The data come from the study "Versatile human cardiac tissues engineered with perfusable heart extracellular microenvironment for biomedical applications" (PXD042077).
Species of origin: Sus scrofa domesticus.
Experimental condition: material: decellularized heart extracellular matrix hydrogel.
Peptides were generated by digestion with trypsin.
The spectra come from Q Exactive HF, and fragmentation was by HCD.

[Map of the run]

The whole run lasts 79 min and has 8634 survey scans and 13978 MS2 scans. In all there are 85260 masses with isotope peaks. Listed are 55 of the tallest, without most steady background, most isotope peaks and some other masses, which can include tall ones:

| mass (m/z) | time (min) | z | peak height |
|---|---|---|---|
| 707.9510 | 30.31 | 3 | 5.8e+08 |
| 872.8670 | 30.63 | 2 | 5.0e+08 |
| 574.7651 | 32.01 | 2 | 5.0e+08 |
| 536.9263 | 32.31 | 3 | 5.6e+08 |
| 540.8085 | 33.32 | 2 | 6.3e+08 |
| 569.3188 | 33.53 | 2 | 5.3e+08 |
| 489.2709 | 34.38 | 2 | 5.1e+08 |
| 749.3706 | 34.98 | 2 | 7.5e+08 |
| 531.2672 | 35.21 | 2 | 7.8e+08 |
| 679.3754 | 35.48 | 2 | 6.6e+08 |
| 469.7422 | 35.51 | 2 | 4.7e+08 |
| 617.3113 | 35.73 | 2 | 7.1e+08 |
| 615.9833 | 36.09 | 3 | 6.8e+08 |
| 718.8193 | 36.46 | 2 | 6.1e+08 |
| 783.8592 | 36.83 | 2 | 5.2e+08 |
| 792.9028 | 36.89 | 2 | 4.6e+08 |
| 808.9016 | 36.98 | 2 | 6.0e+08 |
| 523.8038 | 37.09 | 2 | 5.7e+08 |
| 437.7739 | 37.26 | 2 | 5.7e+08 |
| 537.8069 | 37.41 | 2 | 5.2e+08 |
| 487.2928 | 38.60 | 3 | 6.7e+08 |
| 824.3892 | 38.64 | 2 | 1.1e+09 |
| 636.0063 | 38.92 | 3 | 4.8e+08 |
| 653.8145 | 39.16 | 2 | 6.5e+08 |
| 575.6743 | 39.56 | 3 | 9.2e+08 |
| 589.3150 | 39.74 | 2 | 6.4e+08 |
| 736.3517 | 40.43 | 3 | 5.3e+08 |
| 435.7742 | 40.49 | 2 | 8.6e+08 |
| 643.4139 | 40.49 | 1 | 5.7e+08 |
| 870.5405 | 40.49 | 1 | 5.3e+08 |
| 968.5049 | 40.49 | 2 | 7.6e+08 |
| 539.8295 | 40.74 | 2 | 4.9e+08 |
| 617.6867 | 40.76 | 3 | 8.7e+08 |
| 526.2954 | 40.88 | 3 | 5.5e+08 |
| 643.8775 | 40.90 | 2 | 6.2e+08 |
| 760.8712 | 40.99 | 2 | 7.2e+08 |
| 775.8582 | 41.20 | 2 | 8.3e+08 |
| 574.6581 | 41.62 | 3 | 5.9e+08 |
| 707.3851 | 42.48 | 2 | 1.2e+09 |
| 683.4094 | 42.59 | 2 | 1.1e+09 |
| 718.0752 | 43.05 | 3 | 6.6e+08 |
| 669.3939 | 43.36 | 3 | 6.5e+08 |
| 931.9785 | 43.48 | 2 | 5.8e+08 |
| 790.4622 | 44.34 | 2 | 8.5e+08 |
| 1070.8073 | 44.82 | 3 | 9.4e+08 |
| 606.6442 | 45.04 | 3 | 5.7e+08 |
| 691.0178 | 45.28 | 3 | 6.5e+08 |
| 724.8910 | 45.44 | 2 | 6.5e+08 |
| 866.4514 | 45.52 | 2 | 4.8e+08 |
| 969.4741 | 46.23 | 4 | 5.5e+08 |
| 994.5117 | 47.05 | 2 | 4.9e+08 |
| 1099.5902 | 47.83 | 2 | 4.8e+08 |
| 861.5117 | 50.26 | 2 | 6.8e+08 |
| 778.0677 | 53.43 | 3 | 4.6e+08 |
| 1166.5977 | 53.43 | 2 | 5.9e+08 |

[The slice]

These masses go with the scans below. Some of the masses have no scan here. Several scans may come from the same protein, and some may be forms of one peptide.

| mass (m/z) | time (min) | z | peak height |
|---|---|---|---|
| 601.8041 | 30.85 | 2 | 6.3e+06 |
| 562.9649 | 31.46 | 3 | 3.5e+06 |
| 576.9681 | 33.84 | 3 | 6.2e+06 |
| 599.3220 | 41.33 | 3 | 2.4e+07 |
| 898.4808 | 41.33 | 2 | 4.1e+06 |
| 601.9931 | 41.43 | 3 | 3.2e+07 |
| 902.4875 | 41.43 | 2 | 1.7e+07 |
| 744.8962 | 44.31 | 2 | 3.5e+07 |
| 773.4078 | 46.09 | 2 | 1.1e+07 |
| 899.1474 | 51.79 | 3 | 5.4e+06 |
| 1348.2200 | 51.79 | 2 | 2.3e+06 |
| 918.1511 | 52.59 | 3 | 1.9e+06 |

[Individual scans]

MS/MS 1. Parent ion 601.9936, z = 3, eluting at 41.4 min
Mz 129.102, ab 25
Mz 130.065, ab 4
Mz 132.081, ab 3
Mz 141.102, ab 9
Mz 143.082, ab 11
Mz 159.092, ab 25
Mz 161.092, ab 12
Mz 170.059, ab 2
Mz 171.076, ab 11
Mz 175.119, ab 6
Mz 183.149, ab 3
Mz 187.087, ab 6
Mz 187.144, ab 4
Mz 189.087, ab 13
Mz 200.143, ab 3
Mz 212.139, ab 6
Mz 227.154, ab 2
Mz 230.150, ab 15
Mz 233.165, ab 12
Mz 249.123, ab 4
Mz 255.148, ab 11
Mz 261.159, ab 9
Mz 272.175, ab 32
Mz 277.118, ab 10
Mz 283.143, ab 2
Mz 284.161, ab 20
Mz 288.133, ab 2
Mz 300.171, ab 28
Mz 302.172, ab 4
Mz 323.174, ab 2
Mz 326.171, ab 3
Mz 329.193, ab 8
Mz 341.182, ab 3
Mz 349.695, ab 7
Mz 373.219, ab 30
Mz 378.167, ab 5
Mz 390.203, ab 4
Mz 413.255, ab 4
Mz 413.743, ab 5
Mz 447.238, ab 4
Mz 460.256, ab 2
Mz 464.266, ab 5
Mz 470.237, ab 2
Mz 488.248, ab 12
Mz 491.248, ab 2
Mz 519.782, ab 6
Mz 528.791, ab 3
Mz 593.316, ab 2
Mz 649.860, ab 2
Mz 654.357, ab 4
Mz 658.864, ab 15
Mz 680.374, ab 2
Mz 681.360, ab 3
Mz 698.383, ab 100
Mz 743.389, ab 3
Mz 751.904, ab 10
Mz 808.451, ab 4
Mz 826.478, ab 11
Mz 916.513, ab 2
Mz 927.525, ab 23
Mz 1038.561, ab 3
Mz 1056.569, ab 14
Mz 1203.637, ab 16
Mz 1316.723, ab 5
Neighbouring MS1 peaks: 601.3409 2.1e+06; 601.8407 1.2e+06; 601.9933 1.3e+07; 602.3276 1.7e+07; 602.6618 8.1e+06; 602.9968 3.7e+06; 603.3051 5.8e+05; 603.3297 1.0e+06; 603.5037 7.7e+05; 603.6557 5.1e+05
Best candidate: STLWLFETKPLDTPR, firm
Matched peaks: 159.09 imm(W) | 161.09 a2 | 171.08 b2-H2O | 175.12 y1 | 189.09 b2 | 212.14 internal TK-H2O | 230.15 internal TK | 233.17 internal LF-CO | 249.12 internal FE-CO | 255.15 y2-NH3 | 261.16 internal LF | 272.18 y2 | 277.12 internal FE | 284.16 b3-H2O | 300.17 internal LW | 302.17 b3 | 326.17 internal PLD | 341.18 y6-NH3(2+) | 349.70 y6(2+) | 373.22 y3 | 378.17 internal FET | 390.20 internal LFE | 413.26 internal LWL | 413.74 y7(2+) | 447.24 internal WLF | 460.26 a4 | 464.27 y8(2+) | 470.24 b4-H2O | 488.25 b4 | 491.25 internal LFET | 519.78 y9-H2O(2+) | 528.79 y9(2+) | 593.32 b10-H2O(2+) | 649.86 b11-H2O(2+) | 658.86 b11(2+) | 680.37 y6-H2O | 681.36 y6-NH3 | 698.38 y6 | 743.39 y12-NH3(2+) | 751.90 y12(2+) | 808.45 y13(2+) | 826.48 y7 | 927.53 y8 | 1038.56 y9-H2O | 1056.57 y9 | 1203.64 b10 | 1316.72 b11

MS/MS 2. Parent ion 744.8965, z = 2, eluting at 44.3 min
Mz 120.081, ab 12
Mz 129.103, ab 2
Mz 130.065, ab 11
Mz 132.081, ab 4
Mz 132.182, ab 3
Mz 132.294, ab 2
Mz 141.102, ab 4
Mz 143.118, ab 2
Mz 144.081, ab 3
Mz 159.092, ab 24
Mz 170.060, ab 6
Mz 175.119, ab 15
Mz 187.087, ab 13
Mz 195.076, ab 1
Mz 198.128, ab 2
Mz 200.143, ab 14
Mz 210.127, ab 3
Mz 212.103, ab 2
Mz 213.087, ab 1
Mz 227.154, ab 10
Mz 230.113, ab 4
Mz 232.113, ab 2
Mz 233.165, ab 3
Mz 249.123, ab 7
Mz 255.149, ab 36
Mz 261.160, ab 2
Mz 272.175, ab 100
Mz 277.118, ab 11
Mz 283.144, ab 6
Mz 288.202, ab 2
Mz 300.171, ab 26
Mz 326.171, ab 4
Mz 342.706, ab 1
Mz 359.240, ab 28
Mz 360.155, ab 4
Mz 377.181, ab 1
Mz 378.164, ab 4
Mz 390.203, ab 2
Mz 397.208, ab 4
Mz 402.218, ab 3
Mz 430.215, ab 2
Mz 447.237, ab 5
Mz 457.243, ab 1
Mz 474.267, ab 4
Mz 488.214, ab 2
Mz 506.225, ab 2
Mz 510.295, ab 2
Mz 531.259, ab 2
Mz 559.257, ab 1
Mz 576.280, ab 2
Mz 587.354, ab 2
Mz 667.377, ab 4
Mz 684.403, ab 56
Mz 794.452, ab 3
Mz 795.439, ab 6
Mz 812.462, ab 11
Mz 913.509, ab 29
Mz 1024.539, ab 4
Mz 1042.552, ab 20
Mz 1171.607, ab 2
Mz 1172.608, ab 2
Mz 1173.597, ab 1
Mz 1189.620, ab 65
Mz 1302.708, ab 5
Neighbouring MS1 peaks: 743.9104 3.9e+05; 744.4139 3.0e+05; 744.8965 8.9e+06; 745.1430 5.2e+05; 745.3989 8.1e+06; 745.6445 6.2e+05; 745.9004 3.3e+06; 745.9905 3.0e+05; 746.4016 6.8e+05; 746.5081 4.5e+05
Best candidate: WIFETQPLDAIR, firm
Matched peaks: 120.08 imm(F) | 159.09 imm(W) | 175.12 y1 | 212.10 internal TQ-H2O | 230.11 internal TQ | 233.17 internal IF-CO | 249.12 internal FE-CO | 261.16 internal IF | 272.18 a2 | 277.12 internal FE | 288.20 y2 | 300.17 b2 | 326.17 internal PLD | 342.71 y6(2+) | 359.24 y3 | 360.16 internal FET-H2O | 378.16 internal FET | 390.20 internal IFE | 397.21 internal PLDA | 447.24 b3 | 457.24 y4-NH3 | 474.27 y4 | 506.23 internal FETQ | 510.30 internal PLDAI | 576.28 b4 | 587.35 y5 | 667.38 y6-NH3 | 684.40 y6 | 794.45 y7-H2O | 795.44 y7-NH3 | 812.46 y7 | 913.51 y8 | 1024.54 y9-H2O | 1042.55 y9 | 1171.61 y10-H2O | 1172.61 y10-H2O+i | 1189.62 y10 | 1302.71 y11

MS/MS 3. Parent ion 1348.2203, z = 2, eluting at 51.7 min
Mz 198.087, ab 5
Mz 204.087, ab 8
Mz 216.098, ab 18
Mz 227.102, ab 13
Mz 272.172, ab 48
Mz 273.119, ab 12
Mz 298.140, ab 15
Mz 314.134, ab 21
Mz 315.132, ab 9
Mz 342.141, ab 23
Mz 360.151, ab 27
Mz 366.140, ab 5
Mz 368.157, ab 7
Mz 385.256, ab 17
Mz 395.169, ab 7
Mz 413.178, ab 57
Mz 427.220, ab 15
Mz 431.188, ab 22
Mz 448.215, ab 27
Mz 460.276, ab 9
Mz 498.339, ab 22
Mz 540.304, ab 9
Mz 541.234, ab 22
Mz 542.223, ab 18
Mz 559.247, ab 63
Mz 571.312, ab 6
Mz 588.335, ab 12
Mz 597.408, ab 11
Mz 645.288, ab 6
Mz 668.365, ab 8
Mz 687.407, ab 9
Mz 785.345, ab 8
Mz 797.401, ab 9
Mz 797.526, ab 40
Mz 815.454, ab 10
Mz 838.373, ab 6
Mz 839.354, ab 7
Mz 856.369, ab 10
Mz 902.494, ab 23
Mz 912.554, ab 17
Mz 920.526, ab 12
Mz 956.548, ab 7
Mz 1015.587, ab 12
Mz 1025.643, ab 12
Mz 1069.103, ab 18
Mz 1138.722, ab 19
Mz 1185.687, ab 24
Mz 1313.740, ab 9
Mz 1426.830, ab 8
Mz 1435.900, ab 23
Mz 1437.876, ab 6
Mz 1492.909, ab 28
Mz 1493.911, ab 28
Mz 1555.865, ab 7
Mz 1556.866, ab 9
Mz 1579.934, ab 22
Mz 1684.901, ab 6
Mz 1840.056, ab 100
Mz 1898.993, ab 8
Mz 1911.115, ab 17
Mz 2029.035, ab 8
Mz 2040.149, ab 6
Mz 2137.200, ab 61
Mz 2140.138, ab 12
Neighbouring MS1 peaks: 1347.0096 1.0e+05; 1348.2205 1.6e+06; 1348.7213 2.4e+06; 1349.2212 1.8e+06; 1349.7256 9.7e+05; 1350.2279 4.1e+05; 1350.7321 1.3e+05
Best candidate: SPEILQESQQELQGLLSQVQALEK, good
Matched peaks: 314.13 b3 | 427.22 b4 | 460.28 y4 | 540.30 b5 | 571.31 y5-NH3 | 588.34 y5 | 668.37 b6 | 687.41 y6 | 797.40 b7 | 815.45 y7 | 902.49 y8 | 1015.59 y9 | 1185.69 y11 | 1313.74 y12 | 1426.83 y13 | 1555.87 y14 | 1556.87 y14+i | 1898.99 y17

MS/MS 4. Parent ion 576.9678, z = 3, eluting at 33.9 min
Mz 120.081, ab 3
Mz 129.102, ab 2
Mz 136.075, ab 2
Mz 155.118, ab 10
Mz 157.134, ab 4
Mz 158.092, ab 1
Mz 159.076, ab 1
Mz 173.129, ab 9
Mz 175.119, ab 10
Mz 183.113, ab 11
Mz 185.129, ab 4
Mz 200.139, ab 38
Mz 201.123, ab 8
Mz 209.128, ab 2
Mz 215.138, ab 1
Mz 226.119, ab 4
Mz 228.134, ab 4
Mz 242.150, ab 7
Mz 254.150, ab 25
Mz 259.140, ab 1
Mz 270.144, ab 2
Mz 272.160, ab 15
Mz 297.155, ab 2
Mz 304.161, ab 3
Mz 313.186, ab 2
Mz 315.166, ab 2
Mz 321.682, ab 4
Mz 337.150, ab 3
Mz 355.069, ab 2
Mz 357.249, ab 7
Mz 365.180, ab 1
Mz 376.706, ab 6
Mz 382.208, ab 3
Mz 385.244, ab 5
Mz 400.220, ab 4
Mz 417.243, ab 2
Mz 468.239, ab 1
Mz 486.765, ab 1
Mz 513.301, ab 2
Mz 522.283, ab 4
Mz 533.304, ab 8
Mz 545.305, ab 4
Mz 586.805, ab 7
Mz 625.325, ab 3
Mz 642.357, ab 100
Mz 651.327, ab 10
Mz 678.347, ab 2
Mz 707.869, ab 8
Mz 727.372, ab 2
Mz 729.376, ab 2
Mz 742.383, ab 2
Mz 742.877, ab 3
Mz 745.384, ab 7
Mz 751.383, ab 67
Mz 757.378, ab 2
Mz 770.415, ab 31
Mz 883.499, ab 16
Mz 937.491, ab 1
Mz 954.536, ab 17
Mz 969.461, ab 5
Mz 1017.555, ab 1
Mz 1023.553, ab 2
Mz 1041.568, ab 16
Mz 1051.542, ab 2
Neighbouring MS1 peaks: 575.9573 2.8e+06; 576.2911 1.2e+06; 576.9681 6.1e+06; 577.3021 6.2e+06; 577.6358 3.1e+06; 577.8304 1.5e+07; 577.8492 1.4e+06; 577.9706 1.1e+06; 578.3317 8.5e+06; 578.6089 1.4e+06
Best candidate: [+57.0215]-GISLEEAARPDVSATR, fair
Matched peaks: 158.09 y1-NH3 | 175.12 y1 | 200.14 a2 | 228.13 b2 | 259.14 y2-NH3 | 297.16 b3-H2O | 315.17 b3 | 486.77 y9(2+) | 522.28 y10(2+) | 533.30 y5 | 586.81 y11(2+) | 651.33 y12(2+) | 707.87 y13(2+) | 727.37 b14(2+) | 729.38 a7 | 742.38 y14-H2O(2+) | 742.88 y14-NH3(2+) | 745.38 y7 | 751.38 y14(2+) | 757.38 b7

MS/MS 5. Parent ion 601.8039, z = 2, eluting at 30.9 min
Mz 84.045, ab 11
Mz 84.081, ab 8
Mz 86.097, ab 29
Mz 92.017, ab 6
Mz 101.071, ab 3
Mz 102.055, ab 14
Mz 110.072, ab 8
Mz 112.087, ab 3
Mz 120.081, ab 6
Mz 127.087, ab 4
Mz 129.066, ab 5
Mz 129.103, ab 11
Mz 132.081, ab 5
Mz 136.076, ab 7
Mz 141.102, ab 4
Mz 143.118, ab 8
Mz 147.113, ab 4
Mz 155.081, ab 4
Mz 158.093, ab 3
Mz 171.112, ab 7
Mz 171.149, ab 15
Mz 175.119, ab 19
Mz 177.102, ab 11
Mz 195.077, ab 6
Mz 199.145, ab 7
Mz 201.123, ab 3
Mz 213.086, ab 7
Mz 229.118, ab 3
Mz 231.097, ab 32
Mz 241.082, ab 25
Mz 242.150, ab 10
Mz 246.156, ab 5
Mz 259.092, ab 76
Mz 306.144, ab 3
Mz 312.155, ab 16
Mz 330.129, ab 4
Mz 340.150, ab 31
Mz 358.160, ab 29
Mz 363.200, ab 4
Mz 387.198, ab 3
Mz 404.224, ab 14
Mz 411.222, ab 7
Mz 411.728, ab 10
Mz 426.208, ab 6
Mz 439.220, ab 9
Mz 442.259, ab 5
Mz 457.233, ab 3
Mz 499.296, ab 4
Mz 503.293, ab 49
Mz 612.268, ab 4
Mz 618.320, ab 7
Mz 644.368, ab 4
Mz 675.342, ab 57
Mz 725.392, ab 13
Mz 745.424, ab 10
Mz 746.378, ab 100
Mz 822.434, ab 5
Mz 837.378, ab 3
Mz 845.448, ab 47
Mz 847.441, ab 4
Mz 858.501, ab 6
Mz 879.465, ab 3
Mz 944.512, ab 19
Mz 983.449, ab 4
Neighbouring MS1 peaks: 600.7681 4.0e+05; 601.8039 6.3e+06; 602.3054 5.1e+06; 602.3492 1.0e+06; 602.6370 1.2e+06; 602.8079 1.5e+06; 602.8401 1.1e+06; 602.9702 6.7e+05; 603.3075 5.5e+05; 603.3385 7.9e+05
Best candidate: EEVVAGDVGTAR, firm
Matched peaks: 84.05 imm(E-H2O) | 101.07 internal AG-CO | 102.06 a1 | 112.09 imm(R-NH3) | 129.07 internal AG | 143.12 internal VA-CO | 158.09 y1-NH3 | 171.11 internal VA | 171.15 internal VV-CO | 175.12 y1 | 199.15 internal VV | 201.12 internal EV-CO | 229.12 internal EV | 231.10 a2 | 241.08 b2-H2O | 246.16 y2 | 259.09 b2 | 340.15 b3-H2O | 358.16 b3 | 387.20 y4-NH3 | 404.22 y4 | 439.22 b4-H2O | 457.23 b4 | 503.29 y5 | 618.32 y6 | 675.34 y7 | 746.38 y8 | 845.45 y9 | 944.51 y10

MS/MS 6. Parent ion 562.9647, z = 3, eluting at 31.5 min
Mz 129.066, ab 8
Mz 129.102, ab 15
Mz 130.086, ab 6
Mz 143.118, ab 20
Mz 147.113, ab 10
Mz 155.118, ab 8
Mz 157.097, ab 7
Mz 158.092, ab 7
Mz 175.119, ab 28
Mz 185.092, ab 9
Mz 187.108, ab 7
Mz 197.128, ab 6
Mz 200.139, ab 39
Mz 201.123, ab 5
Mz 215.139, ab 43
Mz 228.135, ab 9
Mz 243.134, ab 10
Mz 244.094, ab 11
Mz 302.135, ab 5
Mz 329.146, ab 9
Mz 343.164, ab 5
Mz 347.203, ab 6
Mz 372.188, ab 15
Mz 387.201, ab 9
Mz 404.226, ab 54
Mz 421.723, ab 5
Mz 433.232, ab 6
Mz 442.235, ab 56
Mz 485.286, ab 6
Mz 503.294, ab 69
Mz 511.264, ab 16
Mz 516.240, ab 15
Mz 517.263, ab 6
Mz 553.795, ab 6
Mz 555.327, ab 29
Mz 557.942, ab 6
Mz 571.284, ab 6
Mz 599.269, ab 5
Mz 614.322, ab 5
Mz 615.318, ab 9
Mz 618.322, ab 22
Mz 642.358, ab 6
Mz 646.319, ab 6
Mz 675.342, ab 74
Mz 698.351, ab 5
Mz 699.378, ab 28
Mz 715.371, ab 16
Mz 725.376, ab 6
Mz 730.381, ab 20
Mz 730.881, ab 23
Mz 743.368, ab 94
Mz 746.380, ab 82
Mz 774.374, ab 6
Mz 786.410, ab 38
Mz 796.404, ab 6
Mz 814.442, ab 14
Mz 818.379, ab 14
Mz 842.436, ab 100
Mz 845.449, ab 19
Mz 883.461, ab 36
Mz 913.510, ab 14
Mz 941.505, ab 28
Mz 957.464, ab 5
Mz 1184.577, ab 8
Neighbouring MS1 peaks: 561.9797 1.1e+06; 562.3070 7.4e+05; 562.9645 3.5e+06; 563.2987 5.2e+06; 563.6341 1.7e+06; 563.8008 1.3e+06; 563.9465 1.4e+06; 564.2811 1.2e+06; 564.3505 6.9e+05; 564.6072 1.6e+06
Against scan 5, the neutral mass is about 484.28 Da heavier. Recurring here: that scan's y1, y4, y5, y6, y7, y8 and y9. Shifted by that mass: scan 5's b2 to 743.37 (b6 here), b3 to 842.44 (b7 here), b4 to 941.51 (b8 here).
Best candidate: [+57.0215]-GITREEVVAGDVGTAR, fair
Matched peaks: 129.07 internal AG | 129.10 internal VG-CO | 157.10 internal VG | 158.09 y1-NH3 | 175.12 y1 | 197.13 internal IT-H2O | 200.14 a2 | 215.14 internal IT | 228.14 b2 | 244.09 internal AGD | 329.15 internal GDVG | 343.16 internal VAGD | 347.20 y3 | 372.19 b6(2+) | 387.20 y4-NH3 | 404.23 y4 | 421.72 b7(2+) | 485.29 b4 | 503.29 y5 | 516.24 internal TREE | 614.32 b5 | 618.32 y6 | 675.34 y7 | 715.37 a6 | 730.38 y14(2+) | 730.88 y14(2+)+i | 743.37 b6 | 746.38 y8 | 814.44 a7 | 842.44 b7 | 845.45 y9 | 913.51 a8 | 941.51 b8

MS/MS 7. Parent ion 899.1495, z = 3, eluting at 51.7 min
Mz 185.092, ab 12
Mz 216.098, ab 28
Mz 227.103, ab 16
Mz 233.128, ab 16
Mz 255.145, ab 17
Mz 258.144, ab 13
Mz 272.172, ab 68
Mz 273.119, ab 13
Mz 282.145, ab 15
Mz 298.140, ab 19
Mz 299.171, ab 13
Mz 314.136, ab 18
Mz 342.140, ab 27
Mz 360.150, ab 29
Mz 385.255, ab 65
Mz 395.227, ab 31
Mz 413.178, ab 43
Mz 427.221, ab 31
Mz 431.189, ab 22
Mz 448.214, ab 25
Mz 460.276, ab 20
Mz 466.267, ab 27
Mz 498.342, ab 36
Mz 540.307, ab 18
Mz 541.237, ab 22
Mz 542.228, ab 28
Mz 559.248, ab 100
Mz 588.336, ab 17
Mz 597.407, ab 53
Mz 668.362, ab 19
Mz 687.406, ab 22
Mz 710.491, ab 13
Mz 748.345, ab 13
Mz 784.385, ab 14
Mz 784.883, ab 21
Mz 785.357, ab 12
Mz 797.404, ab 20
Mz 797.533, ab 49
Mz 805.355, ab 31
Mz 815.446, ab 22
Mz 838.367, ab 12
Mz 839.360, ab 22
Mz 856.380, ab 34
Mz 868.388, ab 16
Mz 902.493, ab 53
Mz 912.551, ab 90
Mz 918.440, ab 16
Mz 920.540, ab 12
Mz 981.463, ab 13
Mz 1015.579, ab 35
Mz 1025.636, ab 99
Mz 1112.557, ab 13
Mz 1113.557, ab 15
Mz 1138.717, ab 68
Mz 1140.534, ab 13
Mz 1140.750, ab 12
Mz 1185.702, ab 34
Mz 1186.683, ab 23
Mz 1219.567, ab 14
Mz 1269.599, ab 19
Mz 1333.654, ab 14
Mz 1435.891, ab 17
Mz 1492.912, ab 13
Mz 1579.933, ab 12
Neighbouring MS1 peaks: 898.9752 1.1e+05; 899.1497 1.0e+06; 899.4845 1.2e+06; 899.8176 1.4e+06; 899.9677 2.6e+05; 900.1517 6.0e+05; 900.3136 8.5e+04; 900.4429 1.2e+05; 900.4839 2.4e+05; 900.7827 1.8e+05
The same neutral mass as scan 3, at another charge and at about the same time. The peaks in common include that scan's b5, b6, b7, y4, y5, y6, y8 and y9.
Best candidate: SPEILQESQQELQGLLSQVQALEK, good
Matched peaks: 185.09 b2 | 258.14 y2-H2O | 299.17 internal LQG | 314.14 b3 | 427.22 b4 | 460.28 y4 | 540.31 b5 | 588.34 y5 | 668.36 b6 | 687.41 y6 | 797.40 b7 | 902.49 y8 | 1015.58 y9 | 1269.60 b11

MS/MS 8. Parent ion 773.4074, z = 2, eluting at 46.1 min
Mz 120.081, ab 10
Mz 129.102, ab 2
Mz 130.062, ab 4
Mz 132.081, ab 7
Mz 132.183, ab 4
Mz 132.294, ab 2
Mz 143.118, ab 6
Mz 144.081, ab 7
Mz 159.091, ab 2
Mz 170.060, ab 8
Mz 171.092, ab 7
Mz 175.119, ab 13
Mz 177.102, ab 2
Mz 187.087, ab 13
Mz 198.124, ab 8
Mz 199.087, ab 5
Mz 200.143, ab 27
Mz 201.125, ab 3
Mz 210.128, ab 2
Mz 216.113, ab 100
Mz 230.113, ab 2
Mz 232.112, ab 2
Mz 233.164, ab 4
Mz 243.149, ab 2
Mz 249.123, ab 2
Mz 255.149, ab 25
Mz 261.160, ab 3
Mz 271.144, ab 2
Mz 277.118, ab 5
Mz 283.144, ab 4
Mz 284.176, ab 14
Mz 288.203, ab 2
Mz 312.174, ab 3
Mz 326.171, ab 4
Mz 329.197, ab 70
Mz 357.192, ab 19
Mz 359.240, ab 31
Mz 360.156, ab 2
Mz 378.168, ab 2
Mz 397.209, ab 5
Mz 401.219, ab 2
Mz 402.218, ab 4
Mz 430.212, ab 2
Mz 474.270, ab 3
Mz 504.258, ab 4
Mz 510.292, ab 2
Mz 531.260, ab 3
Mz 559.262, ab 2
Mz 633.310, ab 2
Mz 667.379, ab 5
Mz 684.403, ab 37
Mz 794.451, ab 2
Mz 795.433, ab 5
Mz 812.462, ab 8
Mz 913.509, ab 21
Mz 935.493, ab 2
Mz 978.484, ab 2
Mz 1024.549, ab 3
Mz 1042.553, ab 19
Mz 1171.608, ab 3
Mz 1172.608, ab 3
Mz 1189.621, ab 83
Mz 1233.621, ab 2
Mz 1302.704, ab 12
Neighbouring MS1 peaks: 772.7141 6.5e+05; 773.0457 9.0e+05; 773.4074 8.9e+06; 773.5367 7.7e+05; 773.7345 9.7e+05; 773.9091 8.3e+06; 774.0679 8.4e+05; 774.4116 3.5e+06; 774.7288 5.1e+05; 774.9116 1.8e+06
Relative to scan 2, this peptide measures about 57.02 Da heavier. Recurring here: scan 2's y3, y4, y6, y7, y8, y9, y10 and y11. Shifted by that mass: scan 2's b2 to 357.19, b3 to 504.26.
Best candidate: [+57.0215]-WIFETQPLDAIR, fair
Matched peaks: 120.08 imm(F) | 159.09 imm(W) | 175.12 y1 | 216.11 a1 | 230.11 internal TQ | 233.16 internal IF-CO | 249.12 internal FE-CO | 261.16 internal IF | 277.12 internal FE | 288.20 y2 | 326.17 internal PLD | 329.20 a2 | 357.19 b2 | 359.24 y3 | 360.16 internal FET-H2O | 378.17 internal FET | 397.21 internal PLDA | 474.27 y4 | 504.26 b3 | 510.29 internal PLDAI | 667.38 y6-NH3 | 684.40 y6 | 794.45 y7-H2O | 795.43 y7-NH3 | 812.46 y7 | 913.51 y8 | 1024.55 y9-H2O | 1042.55 y9 | 1171.61 y10-H2O | 1172.61 y10-H2O+i | 1189.62 y10 | 1302.70 y11

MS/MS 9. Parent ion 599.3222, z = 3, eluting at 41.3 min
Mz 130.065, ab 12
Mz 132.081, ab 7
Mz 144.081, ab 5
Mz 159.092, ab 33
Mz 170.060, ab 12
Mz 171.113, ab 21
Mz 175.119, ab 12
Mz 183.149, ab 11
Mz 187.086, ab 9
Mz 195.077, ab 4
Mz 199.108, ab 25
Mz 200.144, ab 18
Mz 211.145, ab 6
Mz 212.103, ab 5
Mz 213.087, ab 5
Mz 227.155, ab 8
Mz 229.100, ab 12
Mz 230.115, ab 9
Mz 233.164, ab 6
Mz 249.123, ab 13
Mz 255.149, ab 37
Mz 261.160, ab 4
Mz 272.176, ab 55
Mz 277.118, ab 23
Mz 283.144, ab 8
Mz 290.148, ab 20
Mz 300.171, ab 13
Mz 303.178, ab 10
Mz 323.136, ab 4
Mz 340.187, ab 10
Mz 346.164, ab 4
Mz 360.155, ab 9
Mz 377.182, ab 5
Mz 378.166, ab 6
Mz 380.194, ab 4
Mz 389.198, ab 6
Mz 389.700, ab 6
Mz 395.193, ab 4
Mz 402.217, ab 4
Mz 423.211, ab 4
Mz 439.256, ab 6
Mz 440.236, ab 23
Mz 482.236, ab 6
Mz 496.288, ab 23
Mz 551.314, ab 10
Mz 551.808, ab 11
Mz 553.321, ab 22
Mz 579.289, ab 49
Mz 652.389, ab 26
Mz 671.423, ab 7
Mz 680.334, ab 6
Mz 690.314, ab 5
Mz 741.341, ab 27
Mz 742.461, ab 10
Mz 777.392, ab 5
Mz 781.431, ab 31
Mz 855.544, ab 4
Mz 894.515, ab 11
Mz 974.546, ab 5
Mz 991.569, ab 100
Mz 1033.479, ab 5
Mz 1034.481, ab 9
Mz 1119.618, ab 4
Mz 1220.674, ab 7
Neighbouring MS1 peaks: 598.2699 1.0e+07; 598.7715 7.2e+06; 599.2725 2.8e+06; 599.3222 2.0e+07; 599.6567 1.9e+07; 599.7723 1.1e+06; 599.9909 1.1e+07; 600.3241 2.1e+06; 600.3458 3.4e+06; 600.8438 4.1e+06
Best candidate: WLFETQPLEVIHQR, firm
Matched peaks: 159.09 imm(W) | 175.12 y1 | 183.15 internal PL-CO | 211.15 internal PL | 212.10 internal TQ-H2O | 230.12 internal TQ | 233.16 internal LF-CO | 249.12 internal FE-CO | 261.16 internal LF | 272.18 a2 | 277.12 internal FE | 300.17 b2 | 303.18 y2 | 340.19 internal PLE | 360.16 internal FET-H2O | 378.17 internal FET | 423.21 y3-NH3 | 439.26 internal PLEV | 440.24 y3 | 496.29 y8(2+) | 551.31 y9-H2O(2+) | 551.81 y9-NH3(2+) | 553.32 y4 | 652.39 y5 | 781.43 y6 | 894.52 y7 | 974.55 y8-NH3 | 991.57 y8 | 1119.62 y9 | 1220.67 y10

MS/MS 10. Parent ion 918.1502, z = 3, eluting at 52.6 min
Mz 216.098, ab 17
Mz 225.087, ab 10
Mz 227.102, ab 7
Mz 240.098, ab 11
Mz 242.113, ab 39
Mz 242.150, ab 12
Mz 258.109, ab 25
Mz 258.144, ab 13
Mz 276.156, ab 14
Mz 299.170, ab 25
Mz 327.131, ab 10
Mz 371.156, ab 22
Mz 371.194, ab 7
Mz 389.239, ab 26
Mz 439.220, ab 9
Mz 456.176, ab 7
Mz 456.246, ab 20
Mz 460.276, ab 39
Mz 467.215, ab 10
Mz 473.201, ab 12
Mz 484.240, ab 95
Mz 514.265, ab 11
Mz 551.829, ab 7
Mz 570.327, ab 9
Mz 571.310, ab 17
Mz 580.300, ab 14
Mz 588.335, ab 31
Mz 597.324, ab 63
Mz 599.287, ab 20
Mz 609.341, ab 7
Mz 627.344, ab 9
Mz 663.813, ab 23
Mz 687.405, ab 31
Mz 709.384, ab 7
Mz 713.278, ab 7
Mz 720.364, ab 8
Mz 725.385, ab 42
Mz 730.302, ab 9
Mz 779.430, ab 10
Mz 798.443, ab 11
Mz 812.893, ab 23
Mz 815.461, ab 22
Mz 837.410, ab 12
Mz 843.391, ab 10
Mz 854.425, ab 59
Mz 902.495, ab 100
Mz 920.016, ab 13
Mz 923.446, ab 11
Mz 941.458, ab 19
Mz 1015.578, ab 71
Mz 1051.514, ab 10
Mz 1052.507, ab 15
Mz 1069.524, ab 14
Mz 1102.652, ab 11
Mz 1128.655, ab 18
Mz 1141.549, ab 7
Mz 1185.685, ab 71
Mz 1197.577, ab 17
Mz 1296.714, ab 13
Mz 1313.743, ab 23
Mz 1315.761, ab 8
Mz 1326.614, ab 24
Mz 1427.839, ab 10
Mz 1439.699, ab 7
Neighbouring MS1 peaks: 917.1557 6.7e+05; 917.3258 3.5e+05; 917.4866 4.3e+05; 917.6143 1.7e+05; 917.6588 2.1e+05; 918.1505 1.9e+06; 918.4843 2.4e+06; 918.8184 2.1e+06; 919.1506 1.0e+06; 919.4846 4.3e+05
Relative to scan 7, the neutral mass is about 57.00 Da heavier. Shared peaks include scan 7's y4, y5, y6, y8 and y9. Moved by the same mass: that scan's b7 to 854.43, b11 to 1326.61.
Best candidate: [+57.0215]-SPEILQESQQELQGLLSQVQALEK, fair
Matched peaks: 216.10 internal SQ | 227.10 internal PE | 240.10 internal QE-H2O | 242.11 b2 | 242.15 internal LQ | 258.11 internal QE | 258.14 y2-H2O | 276.16 y2 | 299.17 internal LQG | 371.16 b3 | 371.19 internal LQE | 389.24 y3 | 456.25 a4 | 460.28 y4 | 473.20 internal QESQ | 484.24 b4 | 570.33 y5-H2O | 571.31 y5-NH3 | 588.34 y5 | 597.32 b5 | 687.41 y6 | 725.39 b6 | 798.44 y7-NH3 | 815.46 y7 | 854.43 b7 | 902.50 y8 | 923.45 b8-H2O | 941.46 b8 | 1015.58 y9 | 1051.51 b9-H2O | 1069.52 b9 | 1128.66 y10 | 1185.69 y11 | 1197.58 b10 | 1296.71 y12-NH3 | 1313.74 y12 | 1326.61 b11 | 1439.70 b12

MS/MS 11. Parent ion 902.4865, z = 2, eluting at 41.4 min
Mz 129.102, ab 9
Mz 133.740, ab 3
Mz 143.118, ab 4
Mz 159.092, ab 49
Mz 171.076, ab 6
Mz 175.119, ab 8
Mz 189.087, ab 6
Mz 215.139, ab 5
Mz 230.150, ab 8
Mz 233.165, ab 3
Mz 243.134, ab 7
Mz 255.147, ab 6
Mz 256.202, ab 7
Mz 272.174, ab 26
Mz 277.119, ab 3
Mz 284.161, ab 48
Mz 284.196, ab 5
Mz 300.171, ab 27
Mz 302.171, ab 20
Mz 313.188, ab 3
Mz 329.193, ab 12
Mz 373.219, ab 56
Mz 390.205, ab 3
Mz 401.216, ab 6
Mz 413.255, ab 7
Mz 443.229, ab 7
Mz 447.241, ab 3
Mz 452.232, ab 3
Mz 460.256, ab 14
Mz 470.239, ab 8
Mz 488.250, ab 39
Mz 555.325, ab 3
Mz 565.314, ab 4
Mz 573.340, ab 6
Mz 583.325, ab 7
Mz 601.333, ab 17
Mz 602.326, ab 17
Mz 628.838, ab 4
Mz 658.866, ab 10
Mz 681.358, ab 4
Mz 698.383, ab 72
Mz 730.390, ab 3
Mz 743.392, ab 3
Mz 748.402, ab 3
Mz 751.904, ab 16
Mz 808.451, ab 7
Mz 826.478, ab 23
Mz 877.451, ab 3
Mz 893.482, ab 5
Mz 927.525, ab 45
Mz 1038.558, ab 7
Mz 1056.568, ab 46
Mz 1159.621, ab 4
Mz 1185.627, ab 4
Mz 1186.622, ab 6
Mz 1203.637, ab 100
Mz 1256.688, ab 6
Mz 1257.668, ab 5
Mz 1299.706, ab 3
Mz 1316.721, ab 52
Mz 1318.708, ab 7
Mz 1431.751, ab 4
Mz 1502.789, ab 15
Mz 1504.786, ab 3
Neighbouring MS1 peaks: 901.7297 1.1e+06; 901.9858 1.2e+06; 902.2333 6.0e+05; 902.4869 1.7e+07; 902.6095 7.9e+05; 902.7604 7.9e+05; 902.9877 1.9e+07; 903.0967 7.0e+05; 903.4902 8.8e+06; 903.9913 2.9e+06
Same neutral mass as scan 1, in a different charge state and at about the same time. Shared peaks include that scan's y2, y3, y6, y7, y8, y9, y12(2+) and y13(2+).
Best candidate: STLWLFETKPLDTPR, firm
Matched peaks: 159.09 imm(W) | 171.08 b2-H2O | 175.12 y1 | 189.09 b2 | 215.14 internal TL | 230.15 internal TK | 255.15 y2-NH3 | 272.17 y2 | 277.12 internal FE | 284.16 b3-H2O | 300.17 internal LW | 302.17 b3 | 373.22 y3 | 390.21 internal LFE | 401.22 internal TLW | 413.26 internal LWL | 447.24 internal WLF | 460.26 a4 | 470.24 b4-H2O | 488.25 b4 | 573.34 a5 | 583.33 b5-H2O | 601.33 b5 | 602.33 b10(2+) | 658.87 b11(2+) | 681.36 y6-NH3 | 698.38 y6 | 730.39 b6-H2O | 743.39 y12-NH3(2+) | 748.40 b6 | 751.90 y12(2+) | 808.45 y13(2+) | 826.48 y7 | 877.45 b7 | 893.48 precursor-H2O(2+) | 927.53 y8 | 1038.56 y9-H2O | 1056.57 y9 | 1185.63 b10-H2O | 1186.62 b10-NH3 | 1203.64 b10 | 1299.71 b11-NH3 | 1316.72 b11 | 1431.75 b12 | 1502.79 y12

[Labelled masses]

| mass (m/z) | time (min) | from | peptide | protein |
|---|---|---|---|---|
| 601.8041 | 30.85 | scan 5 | EEVVAGDVGTAR | XIRP1 |
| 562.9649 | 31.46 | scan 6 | [+57.0215]-GITREEVVAGDVGTAR (uncertain) | XIRP1, if the peptide is right |
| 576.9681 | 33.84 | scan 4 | [+57.0215]-GISLEEAARPDVSATR (uncertain) | XIRP1, if the peptide is right |
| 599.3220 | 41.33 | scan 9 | WLFETQPLEVIHQR | XIRP1 |
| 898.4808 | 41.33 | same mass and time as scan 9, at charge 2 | WLFETQPLEVIHQR | XIRP1 |
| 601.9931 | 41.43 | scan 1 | STLWLFETKPLDTPR | XIRP1 |
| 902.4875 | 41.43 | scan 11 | STLWLFETKPLDTPR | XIRP1 |
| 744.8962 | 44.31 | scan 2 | WIFETQPLDAIR | XIRP1 |
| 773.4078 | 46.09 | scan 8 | [+57.0215]-WIFETQPLDAIR (uncertain) | XIRP1, if the peptide is right |
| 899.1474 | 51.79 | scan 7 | SPEILQESQQELQGLLSQVQALEK | a variant or close relative of XIRP1 |
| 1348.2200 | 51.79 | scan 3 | SPEILQESQQELQGLLSQVQALEK | a variant or close relative of XIRP1 |
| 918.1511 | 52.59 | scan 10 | [+57.0215]-SPEILQESQQELQGLLSQVQALEK (uncertain) | a variant or close relative of XIRP1, if the peptide is right |

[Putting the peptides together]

- Scans 1, 2, 3, 5, 7, 9 and 11: 5 peptides of Xin actin binding repeat containing 1 (XIRP1, A0A8D1GT57) or of its close relatives. Scans 4, 6, 8 and 10 may belong here too.